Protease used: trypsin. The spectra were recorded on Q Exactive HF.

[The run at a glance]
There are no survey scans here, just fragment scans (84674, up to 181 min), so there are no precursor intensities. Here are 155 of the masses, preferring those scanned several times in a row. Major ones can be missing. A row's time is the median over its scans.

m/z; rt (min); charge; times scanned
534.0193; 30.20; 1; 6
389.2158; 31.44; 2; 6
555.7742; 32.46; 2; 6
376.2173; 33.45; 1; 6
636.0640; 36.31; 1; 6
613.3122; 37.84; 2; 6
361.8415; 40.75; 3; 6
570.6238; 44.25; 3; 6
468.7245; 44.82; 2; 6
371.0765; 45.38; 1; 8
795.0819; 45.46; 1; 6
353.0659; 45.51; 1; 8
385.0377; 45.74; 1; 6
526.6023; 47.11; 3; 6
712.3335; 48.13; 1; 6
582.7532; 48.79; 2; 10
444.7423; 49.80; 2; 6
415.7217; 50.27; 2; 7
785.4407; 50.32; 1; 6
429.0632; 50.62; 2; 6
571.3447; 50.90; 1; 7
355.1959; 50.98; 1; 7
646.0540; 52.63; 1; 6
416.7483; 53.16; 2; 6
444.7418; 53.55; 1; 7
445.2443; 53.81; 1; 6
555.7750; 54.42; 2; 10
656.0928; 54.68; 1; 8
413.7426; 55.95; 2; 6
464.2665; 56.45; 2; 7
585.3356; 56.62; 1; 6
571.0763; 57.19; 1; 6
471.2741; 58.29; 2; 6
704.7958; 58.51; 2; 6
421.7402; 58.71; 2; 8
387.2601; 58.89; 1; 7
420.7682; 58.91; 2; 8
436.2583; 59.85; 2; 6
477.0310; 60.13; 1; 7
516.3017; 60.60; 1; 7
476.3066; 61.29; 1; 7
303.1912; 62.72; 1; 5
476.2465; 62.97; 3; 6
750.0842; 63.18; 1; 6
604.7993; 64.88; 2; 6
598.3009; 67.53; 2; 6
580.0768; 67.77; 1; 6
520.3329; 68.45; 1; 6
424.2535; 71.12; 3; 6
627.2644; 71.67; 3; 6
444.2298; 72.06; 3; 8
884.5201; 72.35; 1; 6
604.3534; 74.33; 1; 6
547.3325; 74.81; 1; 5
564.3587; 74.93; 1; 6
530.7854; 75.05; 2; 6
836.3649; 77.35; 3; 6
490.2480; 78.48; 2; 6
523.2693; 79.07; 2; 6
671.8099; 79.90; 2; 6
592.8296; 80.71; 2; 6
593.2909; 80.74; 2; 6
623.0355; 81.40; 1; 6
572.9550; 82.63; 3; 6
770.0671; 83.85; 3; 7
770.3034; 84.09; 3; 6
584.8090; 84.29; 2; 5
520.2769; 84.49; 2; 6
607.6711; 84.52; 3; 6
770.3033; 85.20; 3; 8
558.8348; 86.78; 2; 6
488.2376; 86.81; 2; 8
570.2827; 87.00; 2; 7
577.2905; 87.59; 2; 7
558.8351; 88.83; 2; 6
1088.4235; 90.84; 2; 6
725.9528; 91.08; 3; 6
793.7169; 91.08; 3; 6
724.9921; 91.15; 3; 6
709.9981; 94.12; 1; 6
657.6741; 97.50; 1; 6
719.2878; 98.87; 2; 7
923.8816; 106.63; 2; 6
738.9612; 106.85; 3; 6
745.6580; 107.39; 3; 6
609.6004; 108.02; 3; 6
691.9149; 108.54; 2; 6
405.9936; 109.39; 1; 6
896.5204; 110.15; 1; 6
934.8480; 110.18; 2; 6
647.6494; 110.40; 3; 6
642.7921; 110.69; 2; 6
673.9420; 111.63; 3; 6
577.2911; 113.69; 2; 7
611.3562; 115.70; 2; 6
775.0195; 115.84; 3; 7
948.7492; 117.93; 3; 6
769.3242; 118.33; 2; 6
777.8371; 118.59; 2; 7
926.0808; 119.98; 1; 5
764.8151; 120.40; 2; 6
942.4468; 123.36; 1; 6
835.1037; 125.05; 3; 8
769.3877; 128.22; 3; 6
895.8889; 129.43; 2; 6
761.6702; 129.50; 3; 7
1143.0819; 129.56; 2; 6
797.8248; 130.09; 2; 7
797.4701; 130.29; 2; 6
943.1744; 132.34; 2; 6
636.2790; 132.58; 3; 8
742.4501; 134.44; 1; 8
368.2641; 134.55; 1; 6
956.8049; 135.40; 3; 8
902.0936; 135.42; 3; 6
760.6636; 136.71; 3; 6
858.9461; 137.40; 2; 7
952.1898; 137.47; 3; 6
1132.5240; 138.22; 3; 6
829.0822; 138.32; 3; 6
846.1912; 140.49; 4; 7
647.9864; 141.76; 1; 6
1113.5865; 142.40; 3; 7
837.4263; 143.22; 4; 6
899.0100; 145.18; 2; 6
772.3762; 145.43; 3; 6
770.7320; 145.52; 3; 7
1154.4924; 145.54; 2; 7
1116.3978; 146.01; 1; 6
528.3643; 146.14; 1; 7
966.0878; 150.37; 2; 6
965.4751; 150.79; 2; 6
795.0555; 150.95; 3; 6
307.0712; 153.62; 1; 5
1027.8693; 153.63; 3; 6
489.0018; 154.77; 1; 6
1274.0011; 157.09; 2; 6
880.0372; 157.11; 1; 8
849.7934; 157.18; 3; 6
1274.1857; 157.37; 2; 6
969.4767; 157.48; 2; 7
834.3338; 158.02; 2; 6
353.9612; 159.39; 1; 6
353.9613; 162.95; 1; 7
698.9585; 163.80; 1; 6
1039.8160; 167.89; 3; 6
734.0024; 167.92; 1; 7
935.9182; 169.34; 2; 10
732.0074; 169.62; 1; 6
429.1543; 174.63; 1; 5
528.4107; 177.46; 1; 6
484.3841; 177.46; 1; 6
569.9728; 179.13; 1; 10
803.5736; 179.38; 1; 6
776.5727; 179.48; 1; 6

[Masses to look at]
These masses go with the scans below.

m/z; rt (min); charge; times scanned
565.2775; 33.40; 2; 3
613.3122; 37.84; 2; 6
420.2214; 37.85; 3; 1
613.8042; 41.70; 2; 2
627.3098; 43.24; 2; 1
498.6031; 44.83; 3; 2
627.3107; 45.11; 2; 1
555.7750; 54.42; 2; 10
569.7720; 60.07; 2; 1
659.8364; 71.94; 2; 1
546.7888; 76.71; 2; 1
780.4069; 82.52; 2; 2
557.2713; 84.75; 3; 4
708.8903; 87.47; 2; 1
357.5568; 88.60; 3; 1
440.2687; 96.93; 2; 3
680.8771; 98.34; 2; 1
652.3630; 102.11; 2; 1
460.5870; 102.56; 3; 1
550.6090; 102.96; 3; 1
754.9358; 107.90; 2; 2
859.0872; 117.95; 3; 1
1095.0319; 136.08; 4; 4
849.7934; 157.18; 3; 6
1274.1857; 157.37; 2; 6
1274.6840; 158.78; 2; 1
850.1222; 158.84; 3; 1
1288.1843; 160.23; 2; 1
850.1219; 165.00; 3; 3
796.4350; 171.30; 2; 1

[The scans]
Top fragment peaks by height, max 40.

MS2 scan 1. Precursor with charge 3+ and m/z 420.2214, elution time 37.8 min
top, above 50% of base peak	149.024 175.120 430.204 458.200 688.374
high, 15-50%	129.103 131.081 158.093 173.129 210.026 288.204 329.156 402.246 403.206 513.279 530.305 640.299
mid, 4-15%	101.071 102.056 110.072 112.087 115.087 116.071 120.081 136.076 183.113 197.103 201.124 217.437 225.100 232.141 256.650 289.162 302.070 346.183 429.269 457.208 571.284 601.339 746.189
Interpreted peaks: 175.120 y1 +R; 288.204 y2 +L; 402.246 y3 +N; 530.305 y4 +Q; 601.339 y5 +A; 688.374 y6 +S; 329.156 b3 +GRD; 458.200 b4 +E; 571.284 b5 +I; 158.093 y1-NH3; 513.279 y4-NH3; 197.103 b2-NH3; 640.299 b6-H2O; 430.204 a4; 173.129 int. IS-CO; 183.113 int. IS-H2O; 201.124 int. IS; 101.071 imm Q; 102.056 imm E; 112.087 imm R-NH3
Ranking:
- GRDEISAQNLR (0.99)

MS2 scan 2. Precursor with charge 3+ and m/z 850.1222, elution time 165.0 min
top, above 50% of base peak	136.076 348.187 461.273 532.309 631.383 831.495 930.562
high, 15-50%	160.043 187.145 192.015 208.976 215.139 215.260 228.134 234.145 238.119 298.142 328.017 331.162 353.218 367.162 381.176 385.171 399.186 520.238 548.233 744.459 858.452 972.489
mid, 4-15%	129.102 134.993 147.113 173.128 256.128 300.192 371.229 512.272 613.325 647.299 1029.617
Interpreted peaks: 147.113 y1 +K; 234.145 y2 +S; 348.187 y3 +N; 461.273 y4 +L; 532.309 y5 +A; 631.383 y6 +V; 744.459 y7 +I; 831.495 y8 +S; 930.562 y9 +V; 1029.617 y10 +V; 858.452 b8; 972.489 b9 +N; 129.102 y1-H2O; 331.162 y3-NH3; 298.142 b3-H2O; 399.186 b4-H2O; 512.272 b5-H2O; 613.325 b6-H2O; 187.145 int. IT-CO; 215.139 int. IT; 228.134 int. NL; 238.119 int. PGT-H2O; 256.128 int. PGT; 300.192 int. VSI; 371.229 int. SIVA; 385.171 int. PGTE; 548.233 int. PGTEY; 647.299 int. PGTEYV; 136.076 imm Y
Ranking:
- N[Deamidated]SITLTNLNPGTEYVVSIVALNSK (0.98)

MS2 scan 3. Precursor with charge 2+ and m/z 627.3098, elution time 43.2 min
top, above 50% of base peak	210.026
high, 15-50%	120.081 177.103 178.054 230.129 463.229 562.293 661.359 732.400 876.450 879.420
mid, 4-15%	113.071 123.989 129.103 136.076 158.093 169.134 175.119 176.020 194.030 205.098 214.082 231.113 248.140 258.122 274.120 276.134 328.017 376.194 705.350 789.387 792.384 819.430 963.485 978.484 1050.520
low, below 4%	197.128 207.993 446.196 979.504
Interpreted peaks: 175.119 y1 +R; 705.350 y6; 792.384 y7 +S; 879.420 y8 +S; 978.484 y9 +V; 276.134 b2 +QF; 158.093 y1-NH3; 258.122 b2-H2O; 248.140 a2; 120.081 imm F
Ranking:
- QFVSSS[Formyl]TTVNR (0.35)
- QFVSSSTT[Formyl]VNR (0.25)
- QFVSSST[Formyl]TVNR (0.25)

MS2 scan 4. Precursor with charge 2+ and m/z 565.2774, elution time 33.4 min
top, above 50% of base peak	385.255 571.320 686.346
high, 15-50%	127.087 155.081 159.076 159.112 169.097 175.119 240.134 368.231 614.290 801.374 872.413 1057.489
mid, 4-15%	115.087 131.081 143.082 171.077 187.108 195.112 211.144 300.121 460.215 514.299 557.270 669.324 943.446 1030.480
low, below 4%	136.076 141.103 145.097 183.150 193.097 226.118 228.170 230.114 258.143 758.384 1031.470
Interpreted peaks: 175.119 y1 +R; 385.255 y3 +PL; 514.299 y4 +E; 571.320 y5 +G; 686.346 y6 +N[Deamidated]; 801.374 y7 +D; 872.413 y8 +A; 943.446 y9 +A; 1030.480 y10 +S; 187.108 b2 +VS; 258.143 b3 +A; 368.231 y3-NH3; 669.324 y6-NH3; 169.097 b2-H2O; 240.134 b3-H2O; 159.112 a2; 115.087 int. AA-CO; 131.081 int. SA-CO; 143.082 int. AA; 159.076 int. SA; 183.150 int. PL-CO; 211.144 int. PL; 230.114 int. SAA
Ranking:
- VSAADN[Deamidated]GEPLR (0.99)

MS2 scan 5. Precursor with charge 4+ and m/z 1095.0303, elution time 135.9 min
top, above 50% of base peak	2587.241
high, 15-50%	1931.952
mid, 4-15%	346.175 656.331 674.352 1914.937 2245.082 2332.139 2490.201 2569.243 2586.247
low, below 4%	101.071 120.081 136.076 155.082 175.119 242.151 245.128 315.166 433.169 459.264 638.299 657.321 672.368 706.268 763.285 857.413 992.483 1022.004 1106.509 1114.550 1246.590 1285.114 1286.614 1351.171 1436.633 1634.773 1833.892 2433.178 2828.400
Interpreted peaks: 175.119 y1 +R; 672.368 y5; 1634.773 y13; 1931.952 y16 +PSL; 2245.082 y19 +GQQ; 2332.139 y20 +S; 2433.178 y21 +T; 2490.201 y22 +G; 2587.241 y23 +P; 2828.400 y25 +QL; 346.175 b3 +TPF; 459.264 b4 +I; 674.352 b6 +TN; 1106.509 b10; 1436.633 b14; 1914.937 y16-NH3; 1022.004 y17-NH3^2+; 1114.550 y19-NH3^2+; 2569.243 y23-H2O; 1285.114 y23-H2O^2+; 656.331 b6-H2O; 657.321 b6-NH3; 1246.590 b12-H2O; 155.082 int. PG; 242.151 int. IQ; 245.128 int. PF; 433.169 int. PGYD; 101.071 imm Q; 120.081 imm F; 136.076 imm Y
Ranking:
- TPFITNPGYDTGN[Deamidated]GIQLPGTSGQQPSLGQQMIFEEHGFRR (0.90)

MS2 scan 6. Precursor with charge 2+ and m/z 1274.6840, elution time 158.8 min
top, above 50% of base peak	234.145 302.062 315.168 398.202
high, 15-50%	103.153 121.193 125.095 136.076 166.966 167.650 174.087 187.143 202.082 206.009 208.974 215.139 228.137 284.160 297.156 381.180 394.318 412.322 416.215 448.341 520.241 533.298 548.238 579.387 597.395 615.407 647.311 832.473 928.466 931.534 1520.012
Interpreted peaks: 234.145 y2 +SK; 533.298 y5 +ALN[Deamidated]; 832.473 y8 +SIV; 931.534 y9 +V; 202.082 b2 +NS; 315.168 b3 +I; 416.215 b4 +T; 297.156 b3-H2O; 398.202 b4-H2O; 174.087 a2; 187.143 int. IT-CO; 215.139 int. IT; 548.238 int. PGTEY; 136.076 imm Y
Ranking:
- NSITLTNLNPGTEYVVSIVALN[Deamidated]SK (0.90)

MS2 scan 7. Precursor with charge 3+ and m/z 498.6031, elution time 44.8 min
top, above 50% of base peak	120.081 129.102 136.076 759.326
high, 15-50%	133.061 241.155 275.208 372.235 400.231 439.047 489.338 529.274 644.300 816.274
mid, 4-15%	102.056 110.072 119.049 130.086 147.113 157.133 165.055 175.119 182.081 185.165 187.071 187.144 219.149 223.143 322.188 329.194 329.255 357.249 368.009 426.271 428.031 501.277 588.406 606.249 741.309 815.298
Interpreted peaks: 147.113 y1 +K; 275.208 y2 +K; 489.338 y4 +TL; 588.406 y5 +V; 329.194 b3 +RTA; 400.231 b4 +A; 529.274 b5 +E; 644.300 b6 +N[Deamidated]; 759.326 b7 +D; 129.102 y1-H2O; 130.086 y1-NH3; 741.309 b7-H2O; 372.235 a4; 501.277 a5; 102.056 imm E; 120.081 imm F
Ranking:
- RTAAEN[Deamidated]DFVTLKK (0.99)

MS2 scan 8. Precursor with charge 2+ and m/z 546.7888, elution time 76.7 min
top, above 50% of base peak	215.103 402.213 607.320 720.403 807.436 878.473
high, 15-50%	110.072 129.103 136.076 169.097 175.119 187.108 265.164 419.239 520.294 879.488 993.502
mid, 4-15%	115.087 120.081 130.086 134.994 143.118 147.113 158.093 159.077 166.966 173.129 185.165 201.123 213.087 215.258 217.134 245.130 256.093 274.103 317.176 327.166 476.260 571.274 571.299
Interpreted peaks: 175.119 y1 +R; 419.239 y3 +PF; 520.294 y4 +T; 607.320 y5 +S; 720.403 y6 +L; 807.436 y7 +S; 878.473 y8 +A; 993.502 y9 +D; 215.103 b2 +VD; 158.093 y1-NH3; 402.213 y3-NH3; 187.108 a2; 159.077 int. AS; 173.129 int. SL-CO; 201.123 int. SL; 217.134 int. PF-CO; 245.130 int. PF; 256.093 int. DAS-H2O; 274.103 int. DAS; 120.081 imm F
Ranking:
- VDASLSTPFR (0.99)

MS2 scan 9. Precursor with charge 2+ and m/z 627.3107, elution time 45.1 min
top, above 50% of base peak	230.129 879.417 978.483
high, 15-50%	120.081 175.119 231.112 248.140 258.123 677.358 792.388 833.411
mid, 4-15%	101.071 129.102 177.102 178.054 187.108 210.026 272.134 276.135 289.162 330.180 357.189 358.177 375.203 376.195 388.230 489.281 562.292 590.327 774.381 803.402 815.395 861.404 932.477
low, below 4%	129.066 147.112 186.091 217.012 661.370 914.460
Interpreted peaks: 175.119 y1 +R; 289.162 y2 +N; 388.230 y3 +V; 489.281 y4 +T; 590.327 y5 +T; 677.358 y6 +S; 792.388 y7 +S[Formyl]; 879.417 y8 +S; 978.483 y9 +V; 276.135 b2 +QF; 375.203 b3 +V; 272.134 y2-NH3; 330.180 y6-H2O^2+; 774.381 y7-H2O; 861.404 y8-H2O; 258.123 b2-H2O; 357.189 b3-H2O; 358.177 b3-NH3; 101.071 a1; 248.140 a2; 187.108 int. VS; 120.081 imm F
Ranking:
- QFVSS[Formyl]STTVNR (0.90)

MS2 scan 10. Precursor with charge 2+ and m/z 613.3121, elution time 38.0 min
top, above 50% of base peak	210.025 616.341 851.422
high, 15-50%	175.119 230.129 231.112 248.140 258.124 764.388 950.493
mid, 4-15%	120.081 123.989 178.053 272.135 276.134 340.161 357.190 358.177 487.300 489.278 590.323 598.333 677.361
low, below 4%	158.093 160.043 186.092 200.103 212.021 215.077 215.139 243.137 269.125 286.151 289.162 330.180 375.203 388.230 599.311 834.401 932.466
Compared with scan 9, this peptide measures about 28.00 Da lighter. Recurring here: that scan's b2, b3, y1, y2, y3, y4, y5 and y6. Moved by the same mass: that scan's y7 to 764.388, y8 to 851.422, y9 to 950.493.
Interpreted peaks: 175.119 y1 +R; 289.162 y2 +N; 388.230 y3 +V; 489.278 y4 +T; 590.323 y5 +T; 677.361 y6 +S; 764.388 y7 +S; 851.422 y8 +S; 950.493 y9 +V; 276.134 b2 +QF; 375.203 b3 +V; 158.093 y1-NH3; 272.135 y2-NH3; 330.180 y6-H2O^2+; 834.401 y8-NH3; 258.124 b2-H2O; 357.190 b3-H2O; 358.177 b3-NH3; 248.140 a2; 120.081 imm F
Ranking:
- QFVSSSTTVNR (0.99)

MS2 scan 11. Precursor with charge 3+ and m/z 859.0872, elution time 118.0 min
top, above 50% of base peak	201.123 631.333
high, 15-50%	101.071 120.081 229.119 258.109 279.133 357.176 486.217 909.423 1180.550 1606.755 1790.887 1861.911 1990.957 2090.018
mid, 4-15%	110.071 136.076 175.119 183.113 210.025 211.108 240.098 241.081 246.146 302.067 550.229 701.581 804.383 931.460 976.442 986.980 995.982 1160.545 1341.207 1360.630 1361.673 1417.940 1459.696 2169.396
Interpreted peaks: 175.119 y1 +R; 631.333 y5; 909.423 y7 +YD; 1180.550 y9 +RD; 1606.755 y13; 1790.887 y15 +AL; 1861.911 y16 +A; 931.460 y16^2+; 1990.957 y17 +E; 995.982 y17^2+; 2090.018 y18 +V; 229.119 b2 +DL; 357.176 b3 +Q; 486.217 b4 +E; 986.980 y17-H2O^2+; 211.108 b2-H2O; 201.123 a2; 240.098 int. QE-H2O; 258.109 int. QE; 101.071 imm Q; 110.071 imm H; 136.076 imm Y
Ranking:
- DLQEVEAALPITDRDYDHVYGR (0.99)

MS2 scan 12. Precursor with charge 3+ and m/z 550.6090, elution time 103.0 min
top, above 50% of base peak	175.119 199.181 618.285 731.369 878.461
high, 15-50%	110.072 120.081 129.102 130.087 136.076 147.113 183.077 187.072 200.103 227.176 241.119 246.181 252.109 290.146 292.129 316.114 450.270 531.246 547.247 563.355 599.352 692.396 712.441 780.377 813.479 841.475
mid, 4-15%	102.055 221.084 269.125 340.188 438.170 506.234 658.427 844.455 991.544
Interpreted peaks: 175.119 y1 +R; 290.146 y2 +D; 547.247 y4 +QE; 618.285 y5 +A; 731.369 y6 +L; 844.455 y7 +L; 200.103 b2 +AQ; 183.077 b2-NH3; 269.125 b3-H2O; 102.055 imm E; 136.076 imm Y
Ranking:
- AQSVYQELLAQEDR (0.99)

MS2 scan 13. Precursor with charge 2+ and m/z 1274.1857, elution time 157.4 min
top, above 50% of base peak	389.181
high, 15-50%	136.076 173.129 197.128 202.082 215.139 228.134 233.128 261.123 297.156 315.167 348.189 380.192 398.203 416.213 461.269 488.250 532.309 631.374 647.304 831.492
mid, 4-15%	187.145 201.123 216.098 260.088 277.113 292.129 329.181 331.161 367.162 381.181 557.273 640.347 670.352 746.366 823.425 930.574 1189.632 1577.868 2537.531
Against scan 2, this peptide measures about 0.99 Da lighter. The peaks in common include that scan's y3, y4, y5, y6, y8 and y9.
Interpreted peaks: 348.189 y3 +NSK; 461.269 y4 +L; 532.309 y5 +A; 631.374 y6 +V; 831.492 y8 +SI; 930.574 y9 +V; 202.082 b2 +NS; 315.167 b3 +I; 416.213 b4 +T; 331.161 y3-NH3; 297.156 b3-H2O; 398.203 b4-H2O; 173.129 int. SI-CO; 187.145 int. IT-CO; 197.128 int. IT-H2O; 201.123 int. SI; 215.139 int. IT; 216.098 int. TN; 228.134 int. NL; 329.181 int. LTN; 647.304 int. PGTEYV; 136.076 imm Y
Ranking:
- NSITLTNLNPGTEYVVSIVALNSK (0.90)

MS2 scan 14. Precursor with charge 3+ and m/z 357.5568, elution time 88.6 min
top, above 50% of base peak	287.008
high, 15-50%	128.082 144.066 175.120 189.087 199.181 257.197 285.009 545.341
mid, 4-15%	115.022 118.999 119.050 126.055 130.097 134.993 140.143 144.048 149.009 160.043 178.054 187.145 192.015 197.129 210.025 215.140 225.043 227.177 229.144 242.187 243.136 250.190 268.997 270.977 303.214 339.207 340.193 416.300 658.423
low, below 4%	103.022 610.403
Interpreted peaks: 175.120 y1 +R; 416.300 y3 +KL; 545.341 y4 +E; 658.423 y5 +L; 227.177 b2 +IL; 199.181 a2
Ranking:
- ILEGLEKLR (0.98)

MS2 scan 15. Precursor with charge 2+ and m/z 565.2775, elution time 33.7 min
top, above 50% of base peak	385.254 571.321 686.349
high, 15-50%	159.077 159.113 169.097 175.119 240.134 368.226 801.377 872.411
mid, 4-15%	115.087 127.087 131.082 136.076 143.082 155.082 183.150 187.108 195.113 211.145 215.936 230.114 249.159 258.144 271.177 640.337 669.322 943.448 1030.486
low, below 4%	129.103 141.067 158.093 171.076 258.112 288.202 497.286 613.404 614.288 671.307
The same precursor as scan 4 and at about the same time. Recurring here: that scan's y1, y3, y5, y6, y7, y8, y9 and y10.
Interpreted peaks: 175.119 y1 +R; 288.202 y2 +L; 385.254 y3 +P; 571.321 y5 +GE; 686.349 y6 +N[Deamidated]; 801.377 y7 +D; 872.411 y8 +A; 943.448 y9 +A; 1030.486 y10 +S; 187.108 b2 +VS; 258.144 b3 +A; 158.093 y1-NH3; 271.177 y2-NH3; 368.226 y3-NH3; 669.322 y6-NH3; 169.097 b2-H2O; 240.134 b3-H2O; 159.113 a2; 115.087 int. AA-CO; 131.082 int. SA-CO; 141.067 int. SA-H2O; 143.082 int. AA; 159.077 int. SA; 183.150 int. PL-CO; 211.145 int. PL; 230.114 int. SAA
Ranking:
- VSAADN[Deamidated]GEPLR (0.99)

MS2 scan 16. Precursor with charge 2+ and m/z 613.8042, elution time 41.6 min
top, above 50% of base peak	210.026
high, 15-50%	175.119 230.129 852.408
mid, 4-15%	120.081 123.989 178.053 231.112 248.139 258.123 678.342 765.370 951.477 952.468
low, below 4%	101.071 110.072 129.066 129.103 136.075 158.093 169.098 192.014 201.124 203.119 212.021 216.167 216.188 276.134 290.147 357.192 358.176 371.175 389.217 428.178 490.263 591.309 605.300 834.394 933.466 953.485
Compared with scan 10, the neutral mass is about 0.98 Da heavier. The peaks in common include that scan's b2 and y1. Moved by the same mass: that scan's y2 to 290.147, y3 to 389.217, y4 to 490.263, y5 to 591.309, y6 to 678.342.
Interpreted peaks: 175.119 y1 +R; 290.147 y2 +N[Deamidated]; 389.217 y3 +V; 490.263 y4 +T; 591.309 y5 +T; 678.342 y6 +S; 765.370 y7 +S; 852.408 y8 +S; 951.477 y9 +V; 276.134 b2 +QF; 158.093 y1-NH3; 834.394 y8-H2O; 933.466 y9-H2O; 258.123 b2-H2O; 357.192 b3-H2O; 358.176 b3-NH3; 101.071 a1; 248.139 a2; 201.124 int. TV; 120.081 imm F
Ranking:
- QFVSSSTTVN[Deamidated]R (0.99)

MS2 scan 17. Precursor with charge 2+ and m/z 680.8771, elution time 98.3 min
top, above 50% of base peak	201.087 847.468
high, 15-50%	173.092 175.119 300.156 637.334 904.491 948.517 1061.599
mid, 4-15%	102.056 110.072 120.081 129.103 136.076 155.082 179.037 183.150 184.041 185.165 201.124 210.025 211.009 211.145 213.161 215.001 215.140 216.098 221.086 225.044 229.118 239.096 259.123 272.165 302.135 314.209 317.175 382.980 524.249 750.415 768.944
Interpreted peaks: 175.119 y1 +R; 524.249 y4 +GYE; 637.334 y5 +I; 750.415 y6 +I; 847.468 y7 +P; 948.517 y8 +T; 1061.599 y9 +I; 201.087 b2 +AE; 300.156 b3 +V; 173.092 a2; 183.150 int. PI-CO; 185.165 int. VI-CO; 201.124 int. EV-CO; 211.145 int. PI; 213.161 int. VI; 215.140 int. IT; 229.118 int. EV; 314.209 int. VIT; 102.056 imm E; 136.076 imm Y
Ranking:
- AEVITPIIGYER (0.99)

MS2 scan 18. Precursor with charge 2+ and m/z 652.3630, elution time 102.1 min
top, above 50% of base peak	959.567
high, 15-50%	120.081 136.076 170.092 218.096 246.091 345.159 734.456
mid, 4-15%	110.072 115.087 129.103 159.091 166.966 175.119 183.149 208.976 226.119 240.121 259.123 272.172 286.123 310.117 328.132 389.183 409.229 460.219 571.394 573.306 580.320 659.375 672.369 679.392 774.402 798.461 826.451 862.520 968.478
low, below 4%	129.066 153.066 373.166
Interpreted peaks: 175.119 y1 +R; 571.394 y5; 734.456 y6 +Y; 862.520 y7 +Q; 959.567 y8 +P; 246.091 b2 +NM; 345.159 b3 +V; 328.132 b3-NH3; 218.096 a2; 226.119 int. PQ; 389.183 int. PQY; 460.219 int. PQYA; 573.306 int. PQYAI; 672.369 int. PQYAIV; 136.076 imm Y
Ranking:
- NMVPQYAIVIR (0.99)

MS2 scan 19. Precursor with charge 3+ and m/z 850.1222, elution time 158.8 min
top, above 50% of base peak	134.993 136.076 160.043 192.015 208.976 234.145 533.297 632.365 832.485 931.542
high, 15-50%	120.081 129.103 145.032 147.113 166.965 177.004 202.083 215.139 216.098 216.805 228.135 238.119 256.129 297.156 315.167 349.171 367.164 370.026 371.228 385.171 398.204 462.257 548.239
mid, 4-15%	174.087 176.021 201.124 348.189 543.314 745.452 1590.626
Same neutral mass as scan 6, in a different charge state and at about the same time. Shared peaks include scan 6's b2, b3, y2, y5, y8 and y9.
Interpreted peaks: 147.113 y1 +K; 234.145 y2 +S; 349.171 y3 +N[Deamidated]; 462.257 y4 +L; 533.297 y5 +A; 632.365 y6 +V; 745.452 y7 +I; 832.485 y8 +S; 931.542 y9 +V; 202.083 b2 +NS; 315.167 b3 +I; 129.103 y1-H2O; 297.156 b3-H2O; 398.204 b4-H2O; 174.087 a2; 201.124 int. SI; 215.139 int. IT; 216.098 int. TN; 228.135 int. NL; 238.119 int. PGT-H2O; 256.129 int. PGT; 371.228 int. SIVA; 385.171 int. PGTE; 548.239 int. PGTEY; 136.076 imm Y
Ranking:
- NSITLTNLNPGTEYVVSIVALN[Deamidated]SK (0.90)

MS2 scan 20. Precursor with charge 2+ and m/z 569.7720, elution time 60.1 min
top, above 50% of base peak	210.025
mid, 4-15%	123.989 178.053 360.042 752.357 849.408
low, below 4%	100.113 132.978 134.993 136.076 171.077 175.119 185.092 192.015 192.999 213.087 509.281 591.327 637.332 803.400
Interpreted peaks: 175.119 y1 +R; 637.332 y5; 752.357 y6 +D; 849.408 y7 +P; 171.077 b2-H2O; 136.076 imm Y
Ranking:
- STTPDIT[Formyl]GYR (0.35)

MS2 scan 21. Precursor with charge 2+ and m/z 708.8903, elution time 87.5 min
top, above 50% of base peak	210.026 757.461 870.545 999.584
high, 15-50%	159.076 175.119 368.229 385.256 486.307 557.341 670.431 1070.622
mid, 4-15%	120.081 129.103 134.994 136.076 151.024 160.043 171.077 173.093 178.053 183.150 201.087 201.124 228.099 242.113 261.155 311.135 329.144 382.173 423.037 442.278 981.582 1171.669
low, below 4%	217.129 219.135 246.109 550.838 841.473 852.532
Interpreted peaks: 175.119 y1 +R; 385.256 y3 +PI; 486.307 y4 +T; 557.341 y5 +A; 670.431 y6 +L; 757.461 y7 +S; 870.545 y8 +L; 999.584 y9 +E; 1070.622 y10 +A; 1171.669 y11 +T; 159.076 b2 +TG; 246.109 b3 +S; 368.229 y3-NH3; 852.532 y8-H2O; 981.582 y9-H2O; 228.099 b3-H2O; 329.144 b4-H2O; 173.093 int. TA; 201.087 int. AE; 201.124 int. LS
Ranking:
- TGSTAELSLATPIR (0.99)

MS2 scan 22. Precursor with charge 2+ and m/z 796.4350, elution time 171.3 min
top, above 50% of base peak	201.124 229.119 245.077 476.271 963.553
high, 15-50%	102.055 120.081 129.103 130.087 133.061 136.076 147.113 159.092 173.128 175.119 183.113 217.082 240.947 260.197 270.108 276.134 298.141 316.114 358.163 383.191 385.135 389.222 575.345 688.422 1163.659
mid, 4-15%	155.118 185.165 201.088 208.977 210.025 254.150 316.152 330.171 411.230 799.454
Interpreted peaks: 147.113 y1 +K; 260.197 y2 +L; 476.271 y4 +SE; 575.345 y5 +V; 688.422 y6 +L; 963.553 y8 +FQ; 1163.659 y10 +SI; 229.119 b2 +LD; 358.163 b3 +E; 129.103 y1-H2O; 130.087 y1-NH3; 799.454 y7-NH3; 201.124 a2; 330.171 a3; 201.088 int. EA; 217.082 int. SE; 245.077 int. DE; 276.134 int. FQ; 298.141 int. VSE-H2O; 316.114 int. DEA; 316.152 int. VSE; 102.055 imm E; 120.081 imm F
Ranking:
- LDEASIFQLVSELK (0.99)

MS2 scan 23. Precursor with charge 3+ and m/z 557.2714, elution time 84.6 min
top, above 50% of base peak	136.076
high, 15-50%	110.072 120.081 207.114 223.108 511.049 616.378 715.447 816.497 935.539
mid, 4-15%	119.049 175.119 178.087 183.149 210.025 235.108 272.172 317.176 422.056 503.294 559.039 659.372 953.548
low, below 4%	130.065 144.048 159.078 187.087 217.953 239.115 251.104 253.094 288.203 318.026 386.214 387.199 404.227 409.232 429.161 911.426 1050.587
Interpreted peaks: 175.119 y1 +R; 404.227 y3 +QT; 503.294 y4 +V; 616.378 y5 +L; 715.447 y6 +V; 816.497 y7 +T; 953.548 y8 +H; 251.104 b2 +YS; 386.214 y3-H2O; 387.199 y3-NH3; 935.539 y8-H2O; 1050.587 y9-H2O; 223.108 a2; 207.114 int. SF-CO; 235.108 int. SF; 239.115 int. HT; 253.094 int. DH; 110.072 imm H; 120.081 imm F; 136.076 imm Y
Ranking:
- YSFCTDHTVLVQTR (0.90)

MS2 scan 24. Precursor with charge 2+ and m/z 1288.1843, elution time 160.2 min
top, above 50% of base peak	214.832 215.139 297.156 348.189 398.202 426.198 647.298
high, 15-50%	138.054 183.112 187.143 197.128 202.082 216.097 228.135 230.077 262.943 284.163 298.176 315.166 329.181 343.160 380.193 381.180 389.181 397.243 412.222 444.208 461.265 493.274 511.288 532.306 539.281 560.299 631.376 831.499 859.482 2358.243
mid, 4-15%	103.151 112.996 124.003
Interpreted peaks: 348.189 y3 +NSK; 461.265 y4 +L; 532.306 y5 +A; 631.376 y6 +V; 831.499 y8 +SI; 202.082 b2 +NS; 315.166 b3 +I; 444.208 b4 +T[Formyl]; 297.156 b3-H2O; 426.198 b4-H2O; 539.281 b5-H2O; 329.181 int. LTN; 647.298 int. PGTEYV
Ranking:
- NSIT[Formyl]LTNLNPGTEYVVSIVALNSK (0.30)

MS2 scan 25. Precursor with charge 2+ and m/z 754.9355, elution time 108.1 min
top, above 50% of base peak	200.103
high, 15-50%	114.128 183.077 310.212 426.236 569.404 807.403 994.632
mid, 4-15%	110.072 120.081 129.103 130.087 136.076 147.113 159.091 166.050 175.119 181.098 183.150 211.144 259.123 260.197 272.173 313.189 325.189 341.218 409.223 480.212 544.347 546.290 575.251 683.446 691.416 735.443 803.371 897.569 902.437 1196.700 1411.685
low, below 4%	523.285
Interpreted peaks: 147.113 y1 +K; 260.197 y2 +L; 569.404 y5 +PLV; 683.446 y6 +N; 897.569 y8 +TL; 994.632 y9 +P; 1196.700 y11 +SD; 200.103 b2 +AQ; 313.189 b3 +L; 129.103 y1-H2O; 130.087 y1-NH3; 183.077 b2-NH3; 183.150 int. PL-CO; 211.144 int. PL; 310.212 int. PLV; 325.189 int. LNP; 426.236 int. PTLN; 523.285 int. PTLNP
Ranking:
- AQLSDPTLNPLVLK (0.99)

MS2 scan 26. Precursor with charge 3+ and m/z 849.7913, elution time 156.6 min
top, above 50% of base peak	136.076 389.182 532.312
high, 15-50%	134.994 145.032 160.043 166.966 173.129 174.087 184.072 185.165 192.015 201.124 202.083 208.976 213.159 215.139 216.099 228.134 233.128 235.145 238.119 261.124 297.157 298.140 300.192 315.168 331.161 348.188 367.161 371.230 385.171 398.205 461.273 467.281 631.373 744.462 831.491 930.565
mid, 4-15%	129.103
Same neutral mass as scan 13, in a different charge state. Shared peaks include that scan's b2, b3, y3, y4, y5, y6, y8 and y9.
Interpreted peaks: 348.188 y3 +NSK; 461.273 y4 +L; 532.312 y5 +A; 631.373 y6 +V; 744.462 y7 +I; 831.491 y8 +S; 930.565 y9 +V; 202.083 b2 +NS; 315.168 b3 +I; 129.103 y1-H2O; 331.161 y3-NH3; 184.072 b2-H2O; 297.157 b3-H2O; 298.140 b3-NH3; 398.205 b4-H2O; 174.087 a2; 173.129 int. SI-CO; 185.165 int. IV-CO; 201.124 int. SI; 213.159 int. IV; 215.139 int. IT; 216.099 int. TN; 228.134 int. NL; 300.192 int. VSI; 371.230 int. SIVA; 385.171 int. PGTE; 136.076 imm Y
Ranking:
- NSITLTNLNPGTEYVVSIVALNSK (0.90)

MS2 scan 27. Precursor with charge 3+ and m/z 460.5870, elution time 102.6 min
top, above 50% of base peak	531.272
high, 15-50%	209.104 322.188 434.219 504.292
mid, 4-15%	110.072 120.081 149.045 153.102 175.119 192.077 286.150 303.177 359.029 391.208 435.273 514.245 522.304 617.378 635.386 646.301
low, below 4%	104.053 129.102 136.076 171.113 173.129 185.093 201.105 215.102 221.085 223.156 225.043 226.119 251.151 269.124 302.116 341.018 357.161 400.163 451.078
Interpreted peaks: 175.119 y1 +R; 303.177 y2 +Q; 434.219 y3 +M; 531.272 y4 +P; 646.301 y5 +D; 209.104 b2 +AH; 322.188 b3 +L; 435.273 b4 +L; 522.304 b5 +S; 635.386 b6 +L; 286.150 y2-NH3; 514.245 y4-NH3; 504.292 b5-H2O; 617.378 b6-H2O; 215.102 int. VD; 223.156 int. HL-CO; 251.151 int. HL; 357.161 int. PMQ; 104.053 imm M; 110.072 imm H
Ranking:
- AHLLSLVDPMQR (0.99)

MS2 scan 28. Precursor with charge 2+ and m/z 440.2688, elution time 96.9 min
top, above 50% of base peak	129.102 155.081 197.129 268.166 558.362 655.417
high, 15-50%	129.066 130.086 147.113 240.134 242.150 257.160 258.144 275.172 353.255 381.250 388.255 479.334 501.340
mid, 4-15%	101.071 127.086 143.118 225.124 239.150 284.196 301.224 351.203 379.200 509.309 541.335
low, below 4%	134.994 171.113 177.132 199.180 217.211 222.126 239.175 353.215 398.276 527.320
Interpreted peaks: 147.113 y1 +K; 275.172 y2 +Q; 388.255 y3 +I; 501.340 y4 +L; 558.362 y5 +G; 655.417 y6 +P; 225.124 b2 +[Gln->pyro-Glu]-QI; 379.200 b4 +PG; 129.102 y1-H2O; 130.086 y1-NH3; 257.160 y2-H2O; 258.144 y2-NH3; 541.335 y5-NH3; 197.129 a2; 351.203 a4; 127.086 int. PG-CO; 143.118 int. GL-CO; 155.081 int. PG; 171.113 int. GL; 242.150 int. IQ; 268.166 int. IPG; 284.196 int. GLI; 381.250 int. IPGL; 509.309 int. PGLIQ; 101.071 imm Q
Ranking:
- [Gln->pyro-Glu]-QIPGLIQK (0.99)

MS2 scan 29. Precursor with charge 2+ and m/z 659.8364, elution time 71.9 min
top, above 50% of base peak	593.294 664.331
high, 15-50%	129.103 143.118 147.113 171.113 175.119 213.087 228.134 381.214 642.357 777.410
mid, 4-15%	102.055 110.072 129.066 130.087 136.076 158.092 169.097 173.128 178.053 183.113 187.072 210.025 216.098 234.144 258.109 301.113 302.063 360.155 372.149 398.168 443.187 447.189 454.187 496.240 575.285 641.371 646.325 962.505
Interpreted peaks: 147.113 y1 +K; 234.144 y2 +S; 381.214 y3 +F; 496.240 y4 +D; 593.294 y5 +P; 664.331 y6 +A; 777.410 y7 +L; 962.505 y9 +NA; 171.113 b2 +VA; 228.134 b3 +G; 129.103 y1-H2O; 130.087 y1-NH3; 575.285 y5-H2O; 646.325 y6-H2O; 143.118 a2; 129.066 int. AG; 169.097 int. AP; 187.072 int. GE; 213.087 int. PD; 258.109 int. AGE; 301.113 int. GEN; 360.155 int. PDF; 372.149 int. AGEN; 447.189 int. PDFS; 102.055 imm E
Ranking:
- VAGENALAPDFSK (0.99)

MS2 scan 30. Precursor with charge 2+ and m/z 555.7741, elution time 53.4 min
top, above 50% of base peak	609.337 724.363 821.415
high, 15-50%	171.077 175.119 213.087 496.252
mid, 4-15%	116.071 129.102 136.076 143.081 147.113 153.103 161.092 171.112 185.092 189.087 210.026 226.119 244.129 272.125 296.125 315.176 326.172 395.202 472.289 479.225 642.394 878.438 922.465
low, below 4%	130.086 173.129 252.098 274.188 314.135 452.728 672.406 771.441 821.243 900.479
Interpreted peaks: 175.119 y1 +R; 395.202 y3 +GY; 496.252 y4 +T; 609.337 y5 +I; 724.363 y6 +D; 821.415 y7 +P; 922.465 y8 +T; 189.087 b2 +ST; 479.225 y4-NH3; 452.728 y8-H2O^2+; 171.077 b2-H2O; 272.125 b3-H2O; 161.092 a2; 185.092 int. PD-CO; 213.087 int. PD; 296.125 int. TPD-H2O; 314.135 int. TPD; 326.172 int. PDI; 136.076 imm Y
Ranking:
- STTPDITGYR (0.99)

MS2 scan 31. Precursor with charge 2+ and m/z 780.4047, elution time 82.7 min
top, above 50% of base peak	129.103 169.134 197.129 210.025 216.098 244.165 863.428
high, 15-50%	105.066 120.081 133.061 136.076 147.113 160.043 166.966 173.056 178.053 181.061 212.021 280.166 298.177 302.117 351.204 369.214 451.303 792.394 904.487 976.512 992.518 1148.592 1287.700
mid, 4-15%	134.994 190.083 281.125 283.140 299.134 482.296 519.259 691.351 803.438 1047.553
Interpreted peaks: 147.113 y1 +K; 244.165 y2 +P; 519.259 y5 +MGS; 691.351 y7 +TA; 792.394 y8 +T; 863.428 y9 +A; 976.512 y10 +I; 1047.553 y11 +A; 1148.592 y12 +T; 216.098 b2 +SQ; 129.103 y1-H2O; 280.166 int. PVT-H2O; 298.177 int. PVT; 369.214 int. PVTA; 482.296 int. PVTAI
Ranking:
- SQPVTAIATTAMGSPK (0.99)

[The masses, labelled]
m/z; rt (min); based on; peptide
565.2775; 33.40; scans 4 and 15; VSAADN[Deamidated]GEPLR
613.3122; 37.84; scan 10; QFVSSSTTVNR
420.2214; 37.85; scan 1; GRDEISAQNLR
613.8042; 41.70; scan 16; QFVSSSTTVN[Deamidated]R
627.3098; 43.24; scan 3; QFVSSS[Formyl]TTVNR (site uncertain)
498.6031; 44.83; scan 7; RTAAEN[Deamidated]DFVTLKK
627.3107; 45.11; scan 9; QFVSS[Formyl]STTVNR
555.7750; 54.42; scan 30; STTPDITGYR
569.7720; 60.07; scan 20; STTPDIT[Formyl]GYR (only a guess)
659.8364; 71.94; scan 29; VAGENALAPDFSK
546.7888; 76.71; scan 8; VDASLSTPFR
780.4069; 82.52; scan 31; SQPVTAIATTAMGSPK
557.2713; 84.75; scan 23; YSFCTDHTVLVQTR
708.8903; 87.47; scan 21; TGSTAELSLATPIR
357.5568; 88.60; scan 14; ILEGLEKLR
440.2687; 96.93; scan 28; [Gln->pyro-Glu]-QIPGLIQK
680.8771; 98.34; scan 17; AEVITPIIGYER
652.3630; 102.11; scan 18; NMVPQYAIVIR
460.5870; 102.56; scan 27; AHLLSLVDPMQR
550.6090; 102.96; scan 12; AQSVYQELLAQEDR
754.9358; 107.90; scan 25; AQLSDPTLNPLVLK
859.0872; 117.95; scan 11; DLQEVEAALPITDRDYDHVYGR
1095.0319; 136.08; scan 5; TPFITNPGYDTGN[Deamidated]GIQLPGTSGQQPSLGQQMIFEEHGFRR
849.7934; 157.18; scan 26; NSITLTNLNPGTEYVVSIVALNSK
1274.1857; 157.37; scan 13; NSITLTNLNPGTEYVVSIVALNSK
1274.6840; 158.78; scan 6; NSITLTNLNPGTEYVVSIVALN[Deamidated]SK
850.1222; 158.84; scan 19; NSITLTNLNPGTEYVVSIVALN[Deamidated]SK
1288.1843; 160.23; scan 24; NSIT[Formyl]LTNLNPGTEYVVSIVALNSK (only a guess)
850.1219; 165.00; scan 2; N[Deamidated]SITLTNLNPGTEYVVSIVALNSK
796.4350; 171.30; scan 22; LDEASIFQLVSELK